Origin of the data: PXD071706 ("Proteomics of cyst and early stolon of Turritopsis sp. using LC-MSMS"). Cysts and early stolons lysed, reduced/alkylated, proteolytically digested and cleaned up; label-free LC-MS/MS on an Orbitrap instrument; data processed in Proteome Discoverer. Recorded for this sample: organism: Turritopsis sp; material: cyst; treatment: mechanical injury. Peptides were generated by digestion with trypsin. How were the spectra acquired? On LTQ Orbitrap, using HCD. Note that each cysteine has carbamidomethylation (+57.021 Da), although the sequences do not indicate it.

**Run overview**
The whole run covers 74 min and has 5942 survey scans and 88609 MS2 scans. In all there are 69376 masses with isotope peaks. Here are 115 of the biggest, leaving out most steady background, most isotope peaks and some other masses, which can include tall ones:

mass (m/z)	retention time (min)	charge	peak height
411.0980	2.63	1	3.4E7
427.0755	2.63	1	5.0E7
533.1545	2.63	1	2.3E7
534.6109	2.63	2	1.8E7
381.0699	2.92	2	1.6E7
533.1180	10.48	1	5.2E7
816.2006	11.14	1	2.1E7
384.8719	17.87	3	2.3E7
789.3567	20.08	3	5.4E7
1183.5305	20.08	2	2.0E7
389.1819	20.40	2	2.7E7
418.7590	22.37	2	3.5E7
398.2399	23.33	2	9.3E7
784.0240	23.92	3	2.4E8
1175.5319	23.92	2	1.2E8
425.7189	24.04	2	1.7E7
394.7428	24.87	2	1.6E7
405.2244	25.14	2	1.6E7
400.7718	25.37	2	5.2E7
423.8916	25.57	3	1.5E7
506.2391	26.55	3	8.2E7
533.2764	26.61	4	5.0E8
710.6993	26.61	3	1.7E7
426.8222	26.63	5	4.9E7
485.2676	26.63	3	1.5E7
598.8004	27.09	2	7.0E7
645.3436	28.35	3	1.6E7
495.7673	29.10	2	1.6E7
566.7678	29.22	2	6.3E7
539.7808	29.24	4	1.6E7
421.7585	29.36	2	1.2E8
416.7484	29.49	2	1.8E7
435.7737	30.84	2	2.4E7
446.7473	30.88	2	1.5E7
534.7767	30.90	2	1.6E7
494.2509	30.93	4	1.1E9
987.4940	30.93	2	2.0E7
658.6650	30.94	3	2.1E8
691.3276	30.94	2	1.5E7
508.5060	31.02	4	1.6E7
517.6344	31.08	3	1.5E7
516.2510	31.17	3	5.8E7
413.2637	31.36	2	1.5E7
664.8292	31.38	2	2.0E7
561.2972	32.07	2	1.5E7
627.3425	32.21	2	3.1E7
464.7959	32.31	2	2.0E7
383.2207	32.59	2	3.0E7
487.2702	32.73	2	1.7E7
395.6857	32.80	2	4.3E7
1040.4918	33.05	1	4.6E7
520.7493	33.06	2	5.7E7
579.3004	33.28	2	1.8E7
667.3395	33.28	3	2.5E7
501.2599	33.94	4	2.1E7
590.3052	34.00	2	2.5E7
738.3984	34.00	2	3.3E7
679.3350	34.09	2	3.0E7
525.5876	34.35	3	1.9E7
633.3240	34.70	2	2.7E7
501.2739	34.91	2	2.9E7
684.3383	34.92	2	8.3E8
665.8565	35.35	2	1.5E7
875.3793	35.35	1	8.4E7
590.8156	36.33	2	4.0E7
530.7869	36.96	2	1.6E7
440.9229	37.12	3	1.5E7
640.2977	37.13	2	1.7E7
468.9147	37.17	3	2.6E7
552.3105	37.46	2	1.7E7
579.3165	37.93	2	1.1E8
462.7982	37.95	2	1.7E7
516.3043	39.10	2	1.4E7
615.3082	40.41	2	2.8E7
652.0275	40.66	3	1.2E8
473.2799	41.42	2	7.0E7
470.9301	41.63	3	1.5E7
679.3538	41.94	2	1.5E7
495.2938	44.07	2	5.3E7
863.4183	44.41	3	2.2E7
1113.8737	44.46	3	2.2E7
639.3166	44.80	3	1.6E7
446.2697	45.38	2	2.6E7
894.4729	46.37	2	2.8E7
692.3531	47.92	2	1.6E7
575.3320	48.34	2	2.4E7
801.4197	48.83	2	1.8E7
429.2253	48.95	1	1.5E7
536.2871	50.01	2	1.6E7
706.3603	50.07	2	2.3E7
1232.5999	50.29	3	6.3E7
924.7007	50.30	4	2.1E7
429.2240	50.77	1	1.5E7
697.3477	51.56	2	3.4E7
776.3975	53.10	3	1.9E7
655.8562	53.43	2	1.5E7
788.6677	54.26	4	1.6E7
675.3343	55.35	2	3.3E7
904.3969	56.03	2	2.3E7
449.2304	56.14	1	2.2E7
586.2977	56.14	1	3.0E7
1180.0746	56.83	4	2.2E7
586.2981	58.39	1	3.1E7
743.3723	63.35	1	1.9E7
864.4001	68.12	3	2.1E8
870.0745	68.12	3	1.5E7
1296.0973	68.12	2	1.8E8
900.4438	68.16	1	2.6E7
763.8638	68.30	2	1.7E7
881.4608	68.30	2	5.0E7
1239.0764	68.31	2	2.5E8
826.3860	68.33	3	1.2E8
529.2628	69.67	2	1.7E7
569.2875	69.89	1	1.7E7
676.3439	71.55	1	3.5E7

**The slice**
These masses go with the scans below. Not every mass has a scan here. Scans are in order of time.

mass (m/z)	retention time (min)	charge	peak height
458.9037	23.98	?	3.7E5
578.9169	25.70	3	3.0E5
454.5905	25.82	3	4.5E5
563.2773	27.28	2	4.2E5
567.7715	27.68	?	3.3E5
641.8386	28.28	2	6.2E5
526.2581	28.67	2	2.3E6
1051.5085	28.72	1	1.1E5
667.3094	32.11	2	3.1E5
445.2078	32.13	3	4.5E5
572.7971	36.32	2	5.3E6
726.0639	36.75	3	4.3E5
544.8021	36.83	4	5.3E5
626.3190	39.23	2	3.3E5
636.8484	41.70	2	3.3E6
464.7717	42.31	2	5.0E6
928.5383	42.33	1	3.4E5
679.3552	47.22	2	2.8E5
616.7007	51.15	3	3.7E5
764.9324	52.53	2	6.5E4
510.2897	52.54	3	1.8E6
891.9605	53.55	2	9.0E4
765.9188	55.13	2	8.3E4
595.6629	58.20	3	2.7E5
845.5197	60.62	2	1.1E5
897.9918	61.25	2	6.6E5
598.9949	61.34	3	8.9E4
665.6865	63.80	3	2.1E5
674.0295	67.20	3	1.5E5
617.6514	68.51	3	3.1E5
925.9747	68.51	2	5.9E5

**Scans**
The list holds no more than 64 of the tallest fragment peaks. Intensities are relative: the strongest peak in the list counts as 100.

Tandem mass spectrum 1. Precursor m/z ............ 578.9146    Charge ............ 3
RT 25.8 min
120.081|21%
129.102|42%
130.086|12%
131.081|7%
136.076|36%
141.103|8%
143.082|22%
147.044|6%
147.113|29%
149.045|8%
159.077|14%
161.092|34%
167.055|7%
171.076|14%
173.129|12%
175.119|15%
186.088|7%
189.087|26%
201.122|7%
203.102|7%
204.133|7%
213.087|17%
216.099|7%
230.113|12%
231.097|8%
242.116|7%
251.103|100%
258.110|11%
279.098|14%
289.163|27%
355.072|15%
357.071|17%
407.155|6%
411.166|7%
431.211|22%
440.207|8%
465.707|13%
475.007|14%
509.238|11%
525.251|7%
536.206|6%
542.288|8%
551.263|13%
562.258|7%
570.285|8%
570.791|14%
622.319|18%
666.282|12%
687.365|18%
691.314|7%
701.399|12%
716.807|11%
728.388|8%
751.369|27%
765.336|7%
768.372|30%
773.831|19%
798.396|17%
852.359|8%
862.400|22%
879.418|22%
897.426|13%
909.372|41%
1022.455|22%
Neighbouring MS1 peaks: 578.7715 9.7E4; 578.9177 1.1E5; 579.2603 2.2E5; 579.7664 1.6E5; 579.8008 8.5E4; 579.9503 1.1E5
Fragment assignments:
- y(1), 175.119
- y(2), 289.163
- y(4), 551.263
- y(5), 666.282
- y(8), 909.372
- y(9), 1022.455
- y(13)(2+), 716.807
- y(14)(2+), 773.831
- b(2), 189.087
- b(2)-H2O, 171.076
- a(2), 161.092
- internal GDTH, 411.166
- imm(F), 120.081
Candidate: STNGDTHLGGEDFDNR
Confidence: confident

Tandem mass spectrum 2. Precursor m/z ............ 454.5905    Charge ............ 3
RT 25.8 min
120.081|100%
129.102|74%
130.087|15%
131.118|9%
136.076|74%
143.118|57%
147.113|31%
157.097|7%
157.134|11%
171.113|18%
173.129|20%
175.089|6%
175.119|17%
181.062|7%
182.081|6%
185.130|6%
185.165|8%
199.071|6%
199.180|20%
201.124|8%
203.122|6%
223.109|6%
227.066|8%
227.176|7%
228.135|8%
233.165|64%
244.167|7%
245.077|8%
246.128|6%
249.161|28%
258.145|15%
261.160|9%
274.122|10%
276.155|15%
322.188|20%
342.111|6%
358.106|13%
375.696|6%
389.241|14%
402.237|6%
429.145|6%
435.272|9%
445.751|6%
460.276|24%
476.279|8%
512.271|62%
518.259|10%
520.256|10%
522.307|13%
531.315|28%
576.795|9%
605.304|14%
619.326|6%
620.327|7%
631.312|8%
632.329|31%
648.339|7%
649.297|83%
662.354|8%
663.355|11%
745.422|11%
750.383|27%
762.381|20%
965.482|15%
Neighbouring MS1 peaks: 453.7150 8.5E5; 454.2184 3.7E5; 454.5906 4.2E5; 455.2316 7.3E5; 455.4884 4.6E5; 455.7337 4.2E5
Fragment assignments:
- y(1), 147.113
- y(2), 276.155
- y(3), 389.241
- y(4), 460.276
- y(5), 531.315
- y(6), 662.354
- y(1)-H2O, 129.102
- y(1)-NH3, 130.087
- y(2)-H2O, 258.145
- y(6) M+1, 663.355
Candidate: DDIKKVMAAIEK isolated at M+1
Confidence: fairly confident

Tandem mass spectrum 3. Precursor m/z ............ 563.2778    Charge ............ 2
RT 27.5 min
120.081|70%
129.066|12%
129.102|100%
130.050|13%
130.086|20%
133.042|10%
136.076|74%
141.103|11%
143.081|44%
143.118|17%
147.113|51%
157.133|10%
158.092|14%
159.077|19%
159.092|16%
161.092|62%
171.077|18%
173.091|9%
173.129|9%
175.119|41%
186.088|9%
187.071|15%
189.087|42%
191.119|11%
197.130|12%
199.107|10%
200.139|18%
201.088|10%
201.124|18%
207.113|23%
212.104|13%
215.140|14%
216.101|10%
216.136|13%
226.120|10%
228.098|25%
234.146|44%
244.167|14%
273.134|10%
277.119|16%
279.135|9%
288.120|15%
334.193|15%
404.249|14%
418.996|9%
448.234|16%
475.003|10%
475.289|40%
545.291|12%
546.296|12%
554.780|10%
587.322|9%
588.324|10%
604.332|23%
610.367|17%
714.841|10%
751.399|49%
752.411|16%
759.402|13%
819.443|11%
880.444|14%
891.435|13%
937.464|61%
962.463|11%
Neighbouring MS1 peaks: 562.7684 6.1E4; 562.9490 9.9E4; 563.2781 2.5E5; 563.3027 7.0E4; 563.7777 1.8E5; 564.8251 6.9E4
Fragment assignments:
- y(1), 147.113
- y(2), 234.146
- y(4), 404.249
- y(5), 475.289
- y(6), 604.332
- y(7), 751.399
- y(8), 880.444
- y(9), 937.464
- b(2), 189.087
- y(1)-H2O, 129.102
- y(1)-NH3, 130.086
- y(2)-H2O, 216.136
- b(2)-H2O, 171.077
- b(3)-H2O, 228.098
- a(2), 161.092
- internal TGE, 288.120
- imm(F), 120.081
Candidate: STGEFEAGISK
Confidence: confident

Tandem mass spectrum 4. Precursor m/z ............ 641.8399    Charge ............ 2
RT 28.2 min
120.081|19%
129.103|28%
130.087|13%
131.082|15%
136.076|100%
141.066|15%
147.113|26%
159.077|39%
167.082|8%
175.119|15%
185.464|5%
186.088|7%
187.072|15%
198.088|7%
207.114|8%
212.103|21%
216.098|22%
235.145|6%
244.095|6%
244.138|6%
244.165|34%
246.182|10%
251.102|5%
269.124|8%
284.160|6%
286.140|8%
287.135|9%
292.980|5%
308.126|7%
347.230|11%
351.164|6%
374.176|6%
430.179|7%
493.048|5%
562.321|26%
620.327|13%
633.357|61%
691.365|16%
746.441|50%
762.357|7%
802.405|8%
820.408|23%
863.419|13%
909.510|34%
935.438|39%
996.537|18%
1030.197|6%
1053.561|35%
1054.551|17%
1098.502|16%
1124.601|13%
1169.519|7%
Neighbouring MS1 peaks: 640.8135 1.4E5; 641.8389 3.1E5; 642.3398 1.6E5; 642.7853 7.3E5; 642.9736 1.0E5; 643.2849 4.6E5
Fragment assignments:
- y(1), 147.113
- y(2), 246.182
- y(3), 347.230
- y(5), 562.321
- y(6), 633.357
- y(7), 746.441
- y(8), 909.510
- y(9), 996.537
- y(10), 1053.561
- y(11), 1124.601
- b(2), 159.077
- b(4), 287.135
- y(1)-H2O, 129.103
- y(1)-NH3, 130.087
- b(2)-H2O, 141.066
- b(3)-H2O, 212.103
- b(4)-H2O, 269.124
- a(2), 131.082
- internal SQ-H2O, 198.088
- internal SQ, 216.098
- internal SY, 251.102
- internal GSY, 308.126
- imm(Y), 136.076
Candidate: ASAGSYIASQTVK
Confidence: confident

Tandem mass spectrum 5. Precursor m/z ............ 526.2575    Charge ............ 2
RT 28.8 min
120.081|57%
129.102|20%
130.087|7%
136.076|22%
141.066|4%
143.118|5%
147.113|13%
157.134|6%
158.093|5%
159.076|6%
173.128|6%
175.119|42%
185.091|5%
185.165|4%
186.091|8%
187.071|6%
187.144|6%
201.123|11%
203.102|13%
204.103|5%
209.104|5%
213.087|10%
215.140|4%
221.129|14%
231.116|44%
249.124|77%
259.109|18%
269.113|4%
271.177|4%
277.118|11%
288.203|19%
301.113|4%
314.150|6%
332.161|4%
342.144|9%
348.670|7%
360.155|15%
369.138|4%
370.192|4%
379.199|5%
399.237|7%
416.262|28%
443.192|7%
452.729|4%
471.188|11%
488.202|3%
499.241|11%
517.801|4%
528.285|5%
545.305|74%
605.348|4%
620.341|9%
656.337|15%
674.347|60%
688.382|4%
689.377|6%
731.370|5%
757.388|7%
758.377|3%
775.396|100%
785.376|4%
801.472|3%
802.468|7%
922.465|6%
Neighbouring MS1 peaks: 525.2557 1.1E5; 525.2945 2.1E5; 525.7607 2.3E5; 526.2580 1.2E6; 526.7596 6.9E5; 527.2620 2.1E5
Fragment assignments:
- y(1), 175.119
- y(2), 288.203
- y(3), 416.262
- y(4), 545.305
- y(5), 674.347
- y(6), 775.396
- y(7), 922.465
- b(2), 277.118
- y(1)-NH3, 158.093
- y(2)-NH3, 271.177
- y(3)-NH3, 399.237
- y(5)-H2O, 656.337
- y(6)-H2O, 757.388
- y(6)-H2O(2+), 379.199
- y(7)-H2O(2+), 452.729
- b(2)-H2O, 259.109
- b(3)-H2O, 360.155
- a(2), 249.124
- internal TEEQ, 488.202
- imm(F), 120.081
Candidate: EFTEEQLR
Confidence: confident

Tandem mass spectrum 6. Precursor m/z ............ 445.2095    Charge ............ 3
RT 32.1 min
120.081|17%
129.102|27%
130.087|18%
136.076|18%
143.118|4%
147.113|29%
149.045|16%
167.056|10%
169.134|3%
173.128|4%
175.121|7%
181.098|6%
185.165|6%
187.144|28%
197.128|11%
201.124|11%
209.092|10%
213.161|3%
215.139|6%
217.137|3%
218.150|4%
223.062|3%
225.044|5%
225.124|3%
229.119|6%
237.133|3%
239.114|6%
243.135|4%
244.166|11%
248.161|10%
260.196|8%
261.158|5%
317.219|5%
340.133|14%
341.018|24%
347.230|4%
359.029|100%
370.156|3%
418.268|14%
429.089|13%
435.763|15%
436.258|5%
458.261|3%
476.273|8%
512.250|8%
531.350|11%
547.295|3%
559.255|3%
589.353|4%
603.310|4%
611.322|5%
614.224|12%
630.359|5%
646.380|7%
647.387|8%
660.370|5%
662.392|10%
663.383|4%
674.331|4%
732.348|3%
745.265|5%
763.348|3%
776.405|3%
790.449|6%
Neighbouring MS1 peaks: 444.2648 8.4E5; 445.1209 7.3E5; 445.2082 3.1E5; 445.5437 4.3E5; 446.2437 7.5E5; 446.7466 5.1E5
Fragment assignments:
- y(1), 147.113
- y(2), 248.161
- y(3), 347.230
- y(4), 476.273
- y(5), 589.353
- b(2), 239.114
- b(3), 370.156
- b(5), 614.224
- b(6), 745.265
- y(1)-H2O, 129.102
- y(1)-NH3, 130.087
- y(4)-H2O, 458.261
Candidate: THMEDMIEVTK
Confidence: confident

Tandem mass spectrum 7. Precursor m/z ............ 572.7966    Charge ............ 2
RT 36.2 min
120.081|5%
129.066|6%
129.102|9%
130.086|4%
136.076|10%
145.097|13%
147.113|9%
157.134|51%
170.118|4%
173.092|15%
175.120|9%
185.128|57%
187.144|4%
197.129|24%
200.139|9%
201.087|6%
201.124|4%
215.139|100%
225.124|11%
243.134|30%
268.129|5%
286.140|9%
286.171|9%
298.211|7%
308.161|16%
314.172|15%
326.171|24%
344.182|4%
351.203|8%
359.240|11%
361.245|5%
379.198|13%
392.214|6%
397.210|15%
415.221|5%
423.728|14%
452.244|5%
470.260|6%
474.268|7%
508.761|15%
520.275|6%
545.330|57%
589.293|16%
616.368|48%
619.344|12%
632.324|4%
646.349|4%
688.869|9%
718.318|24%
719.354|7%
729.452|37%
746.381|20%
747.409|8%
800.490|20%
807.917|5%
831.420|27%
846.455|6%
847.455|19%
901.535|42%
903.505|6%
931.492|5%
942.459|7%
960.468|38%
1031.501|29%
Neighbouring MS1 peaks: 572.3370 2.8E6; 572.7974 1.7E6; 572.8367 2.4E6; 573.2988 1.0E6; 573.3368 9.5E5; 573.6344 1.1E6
Fragment assignments:
- y(1), 175.120
- y(3), 359.240
- y(4), 474.268
- y(5), 589.293
- y(7), 831.420
- y(8), 960.468
- y(9), 1031.501
- b(2), 185.128
- b(3), 314.172
- y(8)-H2O, 942.459
- a(2), 157.134
Candidate: IAELEDDLAR
Confidence: confident

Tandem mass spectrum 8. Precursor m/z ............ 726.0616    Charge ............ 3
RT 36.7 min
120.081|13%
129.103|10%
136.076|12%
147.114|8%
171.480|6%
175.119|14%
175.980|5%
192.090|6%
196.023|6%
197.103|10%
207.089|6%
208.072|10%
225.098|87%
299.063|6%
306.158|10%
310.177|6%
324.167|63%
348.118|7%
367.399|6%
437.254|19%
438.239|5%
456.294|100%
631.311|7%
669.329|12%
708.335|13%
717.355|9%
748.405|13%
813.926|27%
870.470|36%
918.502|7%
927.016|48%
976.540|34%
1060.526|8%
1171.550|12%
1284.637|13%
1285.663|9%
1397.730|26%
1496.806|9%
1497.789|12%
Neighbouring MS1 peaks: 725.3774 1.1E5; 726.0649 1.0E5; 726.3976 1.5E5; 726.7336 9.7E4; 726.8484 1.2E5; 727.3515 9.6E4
Fragment assignments:
- y(1), 175.119
- y(4), 456.294
- y(14)(2+), 748.405
- y(15)(2+), 813.926
- y(16)(2+), 870.470
- y(17)(2+), 927.016
- y(18)(2+), 976.540
- b(2), 225.098
- b(3), 324.167
- b(4), 437.254
- y(17)-NH3(2+), 918.502
- b(2)-H2O, 207.089
- b(3)-H2O, 306.158
- a(2), 197.103
Candidate: SHVIIMAATNRPNSIDPALR
Confidence: fairly confident

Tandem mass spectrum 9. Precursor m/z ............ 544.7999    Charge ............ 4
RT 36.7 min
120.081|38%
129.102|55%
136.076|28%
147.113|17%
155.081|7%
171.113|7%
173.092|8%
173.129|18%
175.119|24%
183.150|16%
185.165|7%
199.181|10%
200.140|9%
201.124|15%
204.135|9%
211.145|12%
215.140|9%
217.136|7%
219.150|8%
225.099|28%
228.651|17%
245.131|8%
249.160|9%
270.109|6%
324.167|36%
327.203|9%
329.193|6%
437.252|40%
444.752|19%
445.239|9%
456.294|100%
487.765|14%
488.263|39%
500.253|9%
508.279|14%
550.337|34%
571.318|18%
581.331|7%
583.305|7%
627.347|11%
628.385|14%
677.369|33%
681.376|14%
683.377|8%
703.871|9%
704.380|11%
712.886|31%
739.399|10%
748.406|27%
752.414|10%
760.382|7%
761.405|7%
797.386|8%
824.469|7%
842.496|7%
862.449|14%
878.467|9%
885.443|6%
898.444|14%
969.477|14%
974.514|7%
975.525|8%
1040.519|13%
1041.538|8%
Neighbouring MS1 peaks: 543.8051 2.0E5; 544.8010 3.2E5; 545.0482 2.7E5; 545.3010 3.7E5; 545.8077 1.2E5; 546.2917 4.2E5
The same neutral mass as scan 8, in a different charge state and at about the same time. Shared peaks include that scan's b(2), b(3), b(4), y(1), y(4) and y(14)(2+).
Fragment assignments:
- y(1), 175.119
- y(4), 456.294
- y(4)(2+), 228.651
- y(5), 571.318
- y(12)(2+), 677.369
- y(13)(2+), 712.886
- y(14)(2+), 748.406
- b(2), 225.099
- b(3), 324.167
- b(4), 437.252
- b(5), 550.337
- b(6), 681.376
- b(7), 752.414
- y(14)-H2O(2+), 739.399
- internal AT-H2O, 155.081
- internal AT, 173.092
- internal SI-CO, 173.129
- internal SI, 201.124
- internal IM-CO, 217.136
- internal IM, 245.131
Candidate: SHVIIMAATNRPNSIDPALR
Confidence: confident

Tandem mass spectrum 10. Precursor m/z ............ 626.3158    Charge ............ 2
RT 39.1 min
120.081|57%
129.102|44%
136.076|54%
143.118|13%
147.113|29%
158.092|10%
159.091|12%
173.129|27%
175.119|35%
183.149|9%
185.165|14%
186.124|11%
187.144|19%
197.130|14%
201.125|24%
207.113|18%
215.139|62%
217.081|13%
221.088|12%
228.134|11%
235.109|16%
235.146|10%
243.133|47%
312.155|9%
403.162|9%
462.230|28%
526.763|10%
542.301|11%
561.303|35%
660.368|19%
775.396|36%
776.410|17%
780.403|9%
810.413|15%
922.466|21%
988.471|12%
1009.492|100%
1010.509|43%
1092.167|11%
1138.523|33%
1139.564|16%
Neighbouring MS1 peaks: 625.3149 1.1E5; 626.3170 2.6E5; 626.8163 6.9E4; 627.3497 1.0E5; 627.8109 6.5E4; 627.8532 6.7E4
Fragment assignments:
- y(1), 175.119
- y(4), 462.230
- y(5), 561.303
- y(6), 660.368
- y(7), 775.396
- y(8), 922.466
- y(9), 1009.492
- y(10), 1138.523
- b(2), 243.133
- y(1)-NH3, 158.092
- b(3)-H2O, 312.155
- b(9)-H2O, 988.471
- a(2), 215.139
- internal SF-CO, 207.113
- internal ES, 217.081
- internal SF, 235.109
- imm(F), 120.081
Candidate: IESFDVVSEAR
Confidence: confident

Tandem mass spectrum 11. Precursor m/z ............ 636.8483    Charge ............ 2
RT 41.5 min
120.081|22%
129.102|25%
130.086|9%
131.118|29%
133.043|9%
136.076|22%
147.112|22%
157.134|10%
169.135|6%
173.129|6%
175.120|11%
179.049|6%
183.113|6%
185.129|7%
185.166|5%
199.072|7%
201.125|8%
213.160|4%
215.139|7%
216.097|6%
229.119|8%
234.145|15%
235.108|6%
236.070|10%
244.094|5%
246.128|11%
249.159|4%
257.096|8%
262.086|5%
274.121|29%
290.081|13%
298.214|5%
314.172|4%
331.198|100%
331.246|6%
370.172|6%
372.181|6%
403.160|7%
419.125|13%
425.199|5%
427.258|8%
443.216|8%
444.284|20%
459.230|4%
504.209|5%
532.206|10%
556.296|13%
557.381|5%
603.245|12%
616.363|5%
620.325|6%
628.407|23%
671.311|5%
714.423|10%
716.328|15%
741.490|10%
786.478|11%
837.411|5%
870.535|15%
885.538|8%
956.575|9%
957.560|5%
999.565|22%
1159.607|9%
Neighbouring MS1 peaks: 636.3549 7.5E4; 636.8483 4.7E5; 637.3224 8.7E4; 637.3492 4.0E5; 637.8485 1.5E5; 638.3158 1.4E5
Fragment assignments:
- y(1), 147.112
- y(2), 234.145
- y(3), 331.198
- y(4), 444.284
- y(6), 628.407
- y(7), 741.490
- y(8), 870.535
- y(9), 999.565
- y(10), 1159.607
- b(2), 274.121
- b(3), 403.160
- b(4), 532.206
- b(6), 716.328
- y(1)-H2O, 129.102
- y(1)-NH3, 130.086
- y(3)-NH3, 314.172
- y(4)-NH3, 427.258
- a(2), 246.128
- a(4), 504.209
- internal IA-CO, 157.134
- internal IA, 185.129
- internal CE-CO, 262.086
- internal CE, 290.081
- internal IAI, 298.214
- internal CEE, 419.125
- internal EEIA, 443.216
- imm(C(cam)), 133.043
Candidate: ICEEIAIIPSK
Confidence: confident

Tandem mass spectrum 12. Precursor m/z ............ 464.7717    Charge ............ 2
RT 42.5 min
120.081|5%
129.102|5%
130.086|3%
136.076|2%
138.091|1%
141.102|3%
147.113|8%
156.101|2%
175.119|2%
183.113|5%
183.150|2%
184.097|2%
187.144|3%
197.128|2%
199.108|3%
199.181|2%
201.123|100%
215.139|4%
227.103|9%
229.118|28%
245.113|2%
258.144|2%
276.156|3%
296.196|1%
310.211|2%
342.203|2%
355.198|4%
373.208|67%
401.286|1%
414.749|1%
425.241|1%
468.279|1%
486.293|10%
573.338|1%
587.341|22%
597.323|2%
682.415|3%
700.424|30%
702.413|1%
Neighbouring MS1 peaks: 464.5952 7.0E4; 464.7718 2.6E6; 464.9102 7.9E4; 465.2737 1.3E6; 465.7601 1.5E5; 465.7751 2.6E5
Fragment assignments:
- y(1), 147.113
- y(2), 276.156
- y(3), 373.208
- y(4), 486.293
- y(5), 587.341
- y(6), 700.424
- b(2), 229.118
- b(3), 342.203
- y(1)-H2O, 129.102
- y(1)-NH3, 130.086
- y(2)-H2O, 258.144
- y(3)-H2O, 355.198
- y(4)-H2O, 468.279
- y(6)-H2O, 682.415
- b(4)-H2O, 425.241
- a(2), 201.123
- internal LT-CO, 187.144
- internal LT-H2O, 197.128
- internal PE-CO, 199.108
- internal LT, 215.139
- internal PE, 227.103
Candidate: DLLTLPEK
Confidence: confident

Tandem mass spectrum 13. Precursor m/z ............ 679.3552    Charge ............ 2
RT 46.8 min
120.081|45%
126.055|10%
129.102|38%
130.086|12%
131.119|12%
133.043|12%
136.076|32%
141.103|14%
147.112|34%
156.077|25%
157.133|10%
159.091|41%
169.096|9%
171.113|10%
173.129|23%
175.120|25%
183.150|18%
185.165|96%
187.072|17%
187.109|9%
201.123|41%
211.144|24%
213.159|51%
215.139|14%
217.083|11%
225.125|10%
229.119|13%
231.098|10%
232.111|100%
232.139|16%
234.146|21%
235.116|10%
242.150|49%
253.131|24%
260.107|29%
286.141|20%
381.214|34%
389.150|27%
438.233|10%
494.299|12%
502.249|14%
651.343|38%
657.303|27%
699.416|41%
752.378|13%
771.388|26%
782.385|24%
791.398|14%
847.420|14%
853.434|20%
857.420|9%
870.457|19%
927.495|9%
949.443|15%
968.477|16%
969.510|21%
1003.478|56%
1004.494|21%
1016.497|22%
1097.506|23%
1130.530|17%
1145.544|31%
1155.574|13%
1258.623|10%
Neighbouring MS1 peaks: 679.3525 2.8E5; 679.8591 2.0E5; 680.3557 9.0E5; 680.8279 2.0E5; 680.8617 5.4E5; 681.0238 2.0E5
Fragment assignments:
- y(1), 147.112
- y(2), 234.146
- y(3), 381.214
- y(4), 494.299
- y(6), 752.378
- y(7), 853.434
- y(8), 1016.497
- y(9), 1145.544
- y(10), 1258.623
- b(2), 213.159
- y(1)-H2O, 129.102
- y(1)-NH3, 130.086
- a(2), 185.165
- imm(F), 120.081
- imm(Y), 136.076
Candidate: VLEYTEEIFSK
Confidence: fairly confident

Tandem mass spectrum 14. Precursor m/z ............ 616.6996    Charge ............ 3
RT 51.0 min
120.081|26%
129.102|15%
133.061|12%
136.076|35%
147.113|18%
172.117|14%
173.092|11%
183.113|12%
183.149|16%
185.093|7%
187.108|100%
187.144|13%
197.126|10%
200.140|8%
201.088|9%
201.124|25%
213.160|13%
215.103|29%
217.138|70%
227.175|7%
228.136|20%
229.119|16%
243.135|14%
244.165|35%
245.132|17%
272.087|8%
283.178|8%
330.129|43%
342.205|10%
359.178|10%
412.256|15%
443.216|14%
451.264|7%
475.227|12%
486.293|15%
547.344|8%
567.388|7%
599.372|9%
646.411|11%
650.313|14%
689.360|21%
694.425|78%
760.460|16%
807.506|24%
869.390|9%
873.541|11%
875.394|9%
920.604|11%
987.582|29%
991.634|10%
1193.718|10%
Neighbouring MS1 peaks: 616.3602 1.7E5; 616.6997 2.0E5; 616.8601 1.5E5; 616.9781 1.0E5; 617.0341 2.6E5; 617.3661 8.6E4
Fragment assignments:
- y(1), 147.113
- y(2), 244.165
- y(4), 412.256
- y(7), 694.425
- y(8), 807.506
- y(9), 920.604
- y(10), 991.634
- y(12), 1193.718
- b(2), 215.103
- b(3), 330.129
- y(1)-H2O, 129.102
- a(2), 187.108
- internal PGK, 283.178
- internal PGKPA, 451.264
Candidate: DVDVIITTALIPGKPAPK
Confidence: confident

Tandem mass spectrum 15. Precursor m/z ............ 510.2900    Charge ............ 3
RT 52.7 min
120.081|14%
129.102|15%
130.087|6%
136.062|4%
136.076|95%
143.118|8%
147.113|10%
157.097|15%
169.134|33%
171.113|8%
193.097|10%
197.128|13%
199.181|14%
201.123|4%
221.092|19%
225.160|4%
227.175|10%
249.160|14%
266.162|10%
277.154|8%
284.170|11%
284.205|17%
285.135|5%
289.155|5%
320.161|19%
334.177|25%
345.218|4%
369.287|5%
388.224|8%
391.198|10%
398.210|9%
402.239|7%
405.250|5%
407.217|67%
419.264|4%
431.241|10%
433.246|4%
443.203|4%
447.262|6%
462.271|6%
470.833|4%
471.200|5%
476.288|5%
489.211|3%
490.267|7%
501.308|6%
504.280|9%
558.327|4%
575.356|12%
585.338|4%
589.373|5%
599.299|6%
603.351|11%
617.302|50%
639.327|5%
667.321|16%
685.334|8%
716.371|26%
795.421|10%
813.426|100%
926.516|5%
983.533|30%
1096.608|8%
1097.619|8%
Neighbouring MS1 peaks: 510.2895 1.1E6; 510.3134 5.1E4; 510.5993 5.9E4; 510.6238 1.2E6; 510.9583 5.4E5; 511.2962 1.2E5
Fragment assignments:
- y(1), 147.113
- y(2), 284.170
- y(3), 431.241
- y(5), 617.302
- y(6), 716.371
- y(7), 813.426
- y(7)(2+), 407.217
- y(8), 926.516
- y(9), 983.533
- y(10), 1096.608
- b(2), 157.097
- b(3), 320.161
- b(4), 433.246
- b(6), 603.351
- y(1)-NH3, 130.087
- y(2)-H2O, 266.162
- y(5)-H2O, 599.299
- y(7)-H2O, 795.421
- y(7)-H2O(2+), 398.210
- b(6)-H2O, 585.338
- a(2), 129.102
- a(4), 405.250
- a(6), 575.356
- precursor-H2O(3+), 504.280
- internal LG-CO, 143.118
- internal PV-CO, 169.134
- internal LG, 171.113
- internal GY-CO, 193.097
- internal PV, 197.128
- internal LL-CO, 199.181
- internal GY, 221.092
- internal LL, 227.175
- internal YL-CO, 249.160
- internal YL, 277.154
- internal FH, 285.135
- internal GYL, 334.177
- internal GYLL, 447.262
- internal GEFH, 471.200
- internal PVGEFH, 667.321
- imm(F), 120.081
- imm(Y), 136.076
- y(10) M+1, 1097.619
Candidate: VGYLLGIPVGEFHK
Confidence: confident

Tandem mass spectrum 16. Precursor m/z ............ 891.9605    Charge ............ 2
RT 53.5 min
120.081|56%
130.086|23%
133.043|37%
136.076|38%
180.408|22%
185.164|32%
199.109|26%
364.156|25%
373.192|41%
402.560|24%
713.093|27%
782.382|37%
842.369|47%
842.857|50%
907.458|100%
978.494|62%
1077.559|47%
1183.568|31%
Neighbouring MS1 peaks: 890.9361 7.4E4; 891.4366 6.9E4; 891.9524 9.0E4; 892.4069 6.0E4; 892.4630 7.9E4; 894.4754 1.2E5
Fragment assignments:
- y(8), 907.458
- y(9), 978.494
- y(10), 1077.559
- b(3), 373.192
- y(1)-NH3, 130.086
- a(2), 185.164
- imm(F), 120.081
- imm(C(cam)), 133.043
Candidate: LVCFSVVAPSSFENVK
Confidence: fairly confident

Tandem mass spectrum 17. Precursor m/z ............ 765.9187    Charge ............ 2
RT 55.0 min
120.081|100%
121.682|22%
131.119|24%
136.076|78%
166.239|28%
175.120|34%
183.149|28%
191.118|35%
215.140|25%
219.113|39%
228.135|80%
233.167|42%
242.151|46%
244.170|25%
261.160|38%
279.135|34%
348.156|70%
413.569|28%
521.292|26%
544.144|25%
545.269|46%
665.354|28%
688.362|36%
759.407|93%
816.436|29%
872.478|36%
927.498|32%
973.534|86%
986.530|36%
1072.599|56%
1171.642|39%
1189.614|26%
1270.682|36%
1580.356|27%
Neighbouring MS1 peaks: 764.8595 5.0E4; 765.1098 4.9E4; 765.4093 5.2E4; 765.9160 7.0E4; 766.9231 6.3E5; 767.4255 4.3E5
Fragment assignments:
- y(1), 175.120
- y(6), 759.407
- y(7), 872.478
- y(8), 973.534
- b(2), 228.135
Candidate: QVTVETLEGLERR isolated at M+1
Confidence: leaning

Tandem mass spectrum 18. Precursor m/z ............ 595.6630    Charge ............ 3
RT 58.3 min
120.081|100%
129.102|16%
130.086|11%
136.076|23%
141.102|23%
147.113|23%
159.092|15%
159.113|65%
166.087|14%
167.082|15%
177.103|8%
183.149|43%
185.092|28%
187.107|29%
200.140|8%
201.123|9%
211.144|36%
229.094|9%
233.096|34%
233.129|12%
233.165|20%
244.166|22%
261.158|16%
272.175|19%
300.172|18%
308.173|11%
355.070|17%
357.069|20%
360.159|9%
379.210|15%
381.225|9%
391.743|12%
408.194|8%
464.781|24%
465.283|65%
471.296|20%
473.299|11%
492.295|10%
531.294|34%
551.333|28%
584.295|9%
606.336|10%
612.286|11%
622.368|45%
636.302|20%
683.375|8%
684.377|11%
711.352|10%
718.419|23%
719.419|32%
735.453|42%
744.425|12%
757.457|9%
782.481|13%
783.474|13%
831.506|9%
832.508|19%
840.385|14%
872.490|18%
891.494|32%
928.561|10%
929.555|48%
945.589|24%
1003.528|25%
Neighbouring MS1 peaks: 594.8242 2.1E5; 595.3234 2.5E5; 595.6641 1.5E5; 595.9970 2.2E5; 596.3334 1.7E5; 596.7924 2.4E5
Fragment assignments:
- y(1), 147.113
- y(2), 244.166
- y(3), 381.225
- y(5), 551.333
- y(6), 622.368
- y(7), 735.453
- y(9), 945.589
- y(9)(2+), 473.299
- b(5), 612.286
- b(6), 711.352
- y(1)-H2O, 129.102
- y(1)-NH3, 130.086
- y(7)-NH3, 718.419
- y(8)-NH3, 831.506
- y(9)-NH3, 928.561
- y(9)-NH3(2+), 464.781
- a(2), 177.103
- internal GLH, 308.173
- internal AGLH, 379.210
- internal PYF, 408.194
- internal PYFVE, 636.302
- imm(F), 120.081
- imm(Y), 136.076
Candidate: FGPYFVEPLIAGLHPK
Confidence: confident

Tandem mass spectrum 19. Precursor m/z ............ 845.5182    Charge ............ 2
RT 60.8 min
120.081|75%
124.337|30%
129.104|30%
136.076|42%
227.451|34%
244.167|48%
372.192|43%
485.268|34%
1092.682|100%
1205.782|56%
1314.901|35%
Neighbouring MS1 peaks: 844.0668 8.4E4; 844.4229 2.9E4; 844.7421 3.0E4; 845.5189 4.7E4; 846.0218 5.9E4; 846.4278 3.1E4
Fragment assignments:
- y(2), 244.167
- y(10), 1092.682
- y(11), 1205.782
- b(6), 485.268
- y(1)-H2O, 129.104
Candidate: IASGGVLPNIQAVLLPK
Confidence: tentative

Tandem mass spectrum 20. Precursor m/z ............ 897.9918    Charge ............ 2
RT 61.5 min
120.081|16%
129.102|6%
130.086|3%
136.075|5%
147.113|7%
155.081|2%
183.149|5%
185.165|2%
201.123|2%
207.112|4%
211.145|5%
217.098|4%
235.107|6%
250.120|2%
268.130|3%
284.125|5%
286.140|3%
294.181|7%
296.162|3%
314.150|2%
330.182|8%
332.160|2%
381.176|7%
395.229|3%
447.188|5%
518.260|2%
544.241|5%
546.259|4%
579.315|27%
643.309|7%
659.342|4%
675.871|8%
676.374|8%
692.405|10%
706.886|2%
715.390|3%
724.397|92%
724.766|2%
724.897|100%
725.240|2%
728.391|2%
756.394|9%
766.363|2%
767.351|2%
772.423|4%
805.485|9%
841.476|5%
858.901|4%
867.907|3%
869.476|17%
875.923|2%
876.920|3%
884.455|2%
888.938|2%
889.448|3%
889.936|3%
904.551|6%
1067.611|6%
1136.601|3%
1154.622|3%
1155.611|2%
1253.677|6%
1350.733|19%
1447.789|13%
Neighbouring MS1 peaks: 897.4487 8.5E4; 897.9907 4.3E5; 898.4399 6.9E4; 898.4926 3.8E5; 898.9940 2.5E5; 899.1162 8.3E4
Fragment assignments:
- y(1), 147.113
- y(2), 294.181
- y(3), 395.229
- y(5), 579.315
- y(6), 692.405
- y(7), 805.485
- y(8), 904.551
- y(9), 1067.611
- y(11), 1253.677
- y(12), 1350.733
- y(12)(2+), 675.871
- y(13), 1447.789
- y(13)(2+), 724.397
- b(2), 235.107
- y(1)-H2O, 129.102
- y(1)-NH3, 130.086
- y(13)-H2O(2+), 715.390
- y(14)-NH3(2+), 772.423
- b(2)-H2O, 217.098
- b(3)-H2O, 330.182
- a(2), 207.112
- internal PG, 155.081
- internal LP-CO, 183.149
- internal SL, 201.123
- internal LP, 211.145
- internal PST-H2O, 268.130
- internal PGE, 284.125
- internal PST, 286.140
- internal PPGE, 381.176
- internal PGEY, 447.188
- internal PPGEY, 544.241
- internal PGEYV, 546.259
- internal PPGEYV, 643.309
- internal PGEYVI, 659.342
- imm(F), 120.081
- imm(Y), 136.075
- y(12)(2+) M+1, 676.374
- y(13)(2+) M+1, 724.897
Candidate: FSLPPGEYVILPSTFK
Confidence: confident

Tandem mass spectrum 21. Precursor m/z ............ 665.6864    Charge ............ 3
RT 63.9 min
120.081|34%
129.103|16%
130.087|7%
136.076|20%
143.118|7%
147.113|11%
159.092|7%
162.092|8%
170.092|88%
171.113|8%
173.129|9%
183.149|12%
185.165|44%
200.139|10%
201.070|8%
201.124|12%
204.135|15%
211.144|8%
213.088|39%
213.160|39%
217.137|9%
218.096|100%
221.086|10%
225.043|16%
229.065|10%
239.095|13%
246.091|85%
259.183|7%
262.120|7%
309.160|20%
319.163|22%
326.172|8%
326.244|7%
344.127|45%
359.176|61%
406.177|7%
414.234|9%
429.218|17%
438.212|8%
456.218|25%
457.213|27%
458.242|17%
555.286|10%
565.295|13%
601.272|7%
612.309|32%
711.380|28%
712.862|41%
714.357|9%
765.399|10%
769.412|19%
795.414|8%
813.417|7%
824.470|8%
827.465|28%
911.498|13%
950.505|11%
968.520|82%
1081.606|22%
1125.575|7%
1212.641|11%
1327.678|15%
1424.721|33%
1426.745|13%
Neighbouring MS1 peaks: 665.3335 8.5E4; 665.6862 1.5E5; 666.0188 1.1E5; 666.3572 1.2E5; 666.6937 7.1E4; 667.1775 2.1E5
Fragment assignments:
- y(1), 147.113
- y(2), 204.135
- y(3), 319.163
- y(4), 456.218
- y(5), 555.286
- y(6), 612.309
- y(7), 711.380
- y(13), 1327.678
- y(14), 1424.721
- y(14)(2+), 712.862
- b(2), 246.091
- b(3), 359.176
- y(1)-H2O, 129.103
- y(1)-NH3, 130.087
- y(4)-H2O, 438.212
- b(2)-NH3, 229.065
- a(2), 218.096
- internal VPE, 326.172
- internal IIV, 326.244
- internal VPEM, 457.213
Candidate: NMIIVPEMIGSVVGVHN(+0.98)GK
Confidence: fairly confident
Alternative assignments: NMIVIPEMIGSVVGVHN(+0.98)GK [doubtful]
Two adjacent residues could be the other way round.

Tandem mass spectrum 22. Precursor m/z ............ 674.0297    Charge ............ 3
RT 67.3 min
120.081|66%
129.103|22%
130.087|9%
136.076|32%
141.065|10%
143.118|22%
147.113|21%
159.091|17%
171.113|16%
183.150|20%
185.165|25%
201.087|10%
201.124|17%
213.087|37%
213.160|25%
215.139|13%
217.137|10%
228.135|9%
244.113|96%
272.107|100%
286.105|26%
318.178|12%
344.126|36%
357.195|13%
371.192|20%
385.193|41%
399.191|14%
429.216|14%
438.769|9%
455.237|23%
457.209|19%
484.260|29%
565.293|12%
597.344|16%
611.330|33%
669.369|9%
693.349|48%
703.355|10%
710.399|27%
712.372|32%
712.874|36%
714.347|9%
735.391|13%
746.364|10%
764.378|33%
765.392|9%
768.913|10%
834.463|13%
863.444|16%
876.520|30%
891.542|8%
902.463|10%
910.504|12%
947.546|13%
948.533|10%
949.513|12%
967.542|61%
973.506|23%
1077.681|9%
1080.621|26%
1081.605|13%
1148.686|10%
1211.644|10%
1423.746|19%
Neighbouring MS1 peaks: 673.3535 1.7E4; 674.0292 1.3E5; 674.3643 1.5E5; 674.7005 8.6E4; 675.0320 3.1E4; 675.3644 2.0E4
Fragment assignments:
- y(1), 147.113
- y(3), 318.178
- y(4), 455.237
- y(6), 611.330
- y(7), 710.399
- y(14), 1423.746
- y(14)(2+), 712.372
- b(1), 141.065
- b(2), 272.107
- b(3), 385.193
- b(5), 597.344
- y(1)-H2O, 129.103
- y(1)-NH3, 130.087
- a(2), 244.113
- a(3), 357.195
- y(14)(2+) M+1, 712.874
Candidate: (+26.02)-NMIIVPEMIGSVVGVHNGK
Confidence: leaning
Alternative assignments: (+26.02)-NMIVIPEMIGSVVGVHNGK [doubtful]
Two adjacent residues could be the other way round.

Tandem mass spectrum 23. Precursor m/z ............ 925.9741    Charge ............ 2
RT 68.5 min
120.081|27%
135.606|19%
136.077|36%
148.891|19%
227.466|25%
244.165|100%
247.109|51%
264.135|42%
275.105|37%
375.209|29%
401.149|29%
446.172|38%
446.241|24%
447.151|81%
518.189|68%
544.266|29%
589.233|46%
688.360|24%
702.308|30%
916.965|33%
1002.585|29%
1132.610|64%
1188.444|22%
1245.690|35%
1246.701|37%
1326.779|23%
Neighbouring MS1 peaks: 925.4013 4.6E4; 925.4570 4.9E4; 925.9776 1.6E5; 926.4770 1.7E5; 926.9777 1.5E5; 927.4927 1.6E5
Fragment assignments:
- y(2), 244.165
- y(3), 375.209
- y(4), 446.241
- y(6), 688.360
- y(10), 1132.610
- y(11), 1245.690
- b(2)-NH3, 275.105
- b(4)-H2O, 446.172
- b(4)-NH3, 447.151
- b(5)-NH3, 518.189
- b(7)-NH3, 702.308
- a(2), 264.135
- precursor-H2O(2+), 916.965
- imm(Y), 136.077
- y(11) M+1, 1246.701
Candidate: QYGN(+0.98)AALMSLILEAMPK
Confidence: fairly confident

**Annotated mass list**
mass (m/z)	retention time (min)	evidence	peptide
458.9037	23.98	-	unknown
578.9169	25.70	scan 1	STNGDTHLGGEDFDNR
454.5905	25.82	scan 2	DDIKKVMAAIEK isolated at M+1
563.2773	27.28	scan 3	STGEFEAGISK
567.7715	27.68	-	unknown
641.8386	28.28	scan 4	ASAGSYIASQTVK
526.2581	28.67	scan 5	EFTEEQLR
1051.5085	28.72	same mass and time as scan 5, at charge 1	EFTEEQLR
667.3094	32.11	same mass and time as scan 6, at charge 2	THMEDMIEVTK
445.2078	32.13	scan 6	THMEDMIEVTK
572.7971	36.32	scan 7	IAELEDDLAR
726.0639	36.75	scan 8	SHVIIMAATNRPNSIDPALR
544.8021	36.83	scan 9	SHVIIMAATNRPNSIDPALR
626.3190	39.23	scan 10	IESFDVVSEAR
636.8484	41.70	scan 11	ICEEIAIIPSK
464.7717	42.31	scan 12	DLLTLPEK
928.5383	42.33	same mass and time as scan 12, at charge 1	DLLTLPEK
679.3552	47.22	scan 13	VLEYTEEIFSK
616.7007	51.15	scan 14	DVDVIITTALIPGKPAPK
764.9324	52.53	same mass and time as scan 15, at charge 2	VGYLLGIPVGEFHK
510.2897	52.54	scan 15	VGYLLGIPVGEFHK
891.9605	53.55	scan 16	LVCFSVVAPSSFENVK
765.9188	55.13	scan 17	QVTVETLEGLERR isolated at M+1 (uncertain)
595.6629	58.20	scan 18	FGPYFVEPLIAGLHPK
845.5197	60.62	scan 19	IASGGVLPNIQAVLLPK (uncertain)
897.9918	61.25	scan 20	FSLPPGEYVILPSTFK
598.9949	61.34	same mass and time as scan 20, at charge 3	FSLPPGEYVILPSTFK
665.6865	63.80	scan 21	NMIIVPEMIGSVVGVHN(+0.98)GK
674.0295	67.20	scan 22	(+26.02)-NMIIVPEMIGSVVGVHNGK (uncertain)
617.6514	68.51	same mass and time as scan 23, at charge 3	QYGN(+0.98)AALMSLILEAMPK
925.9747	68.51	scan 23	QYGN(+0.98)AALMSLILEAMPK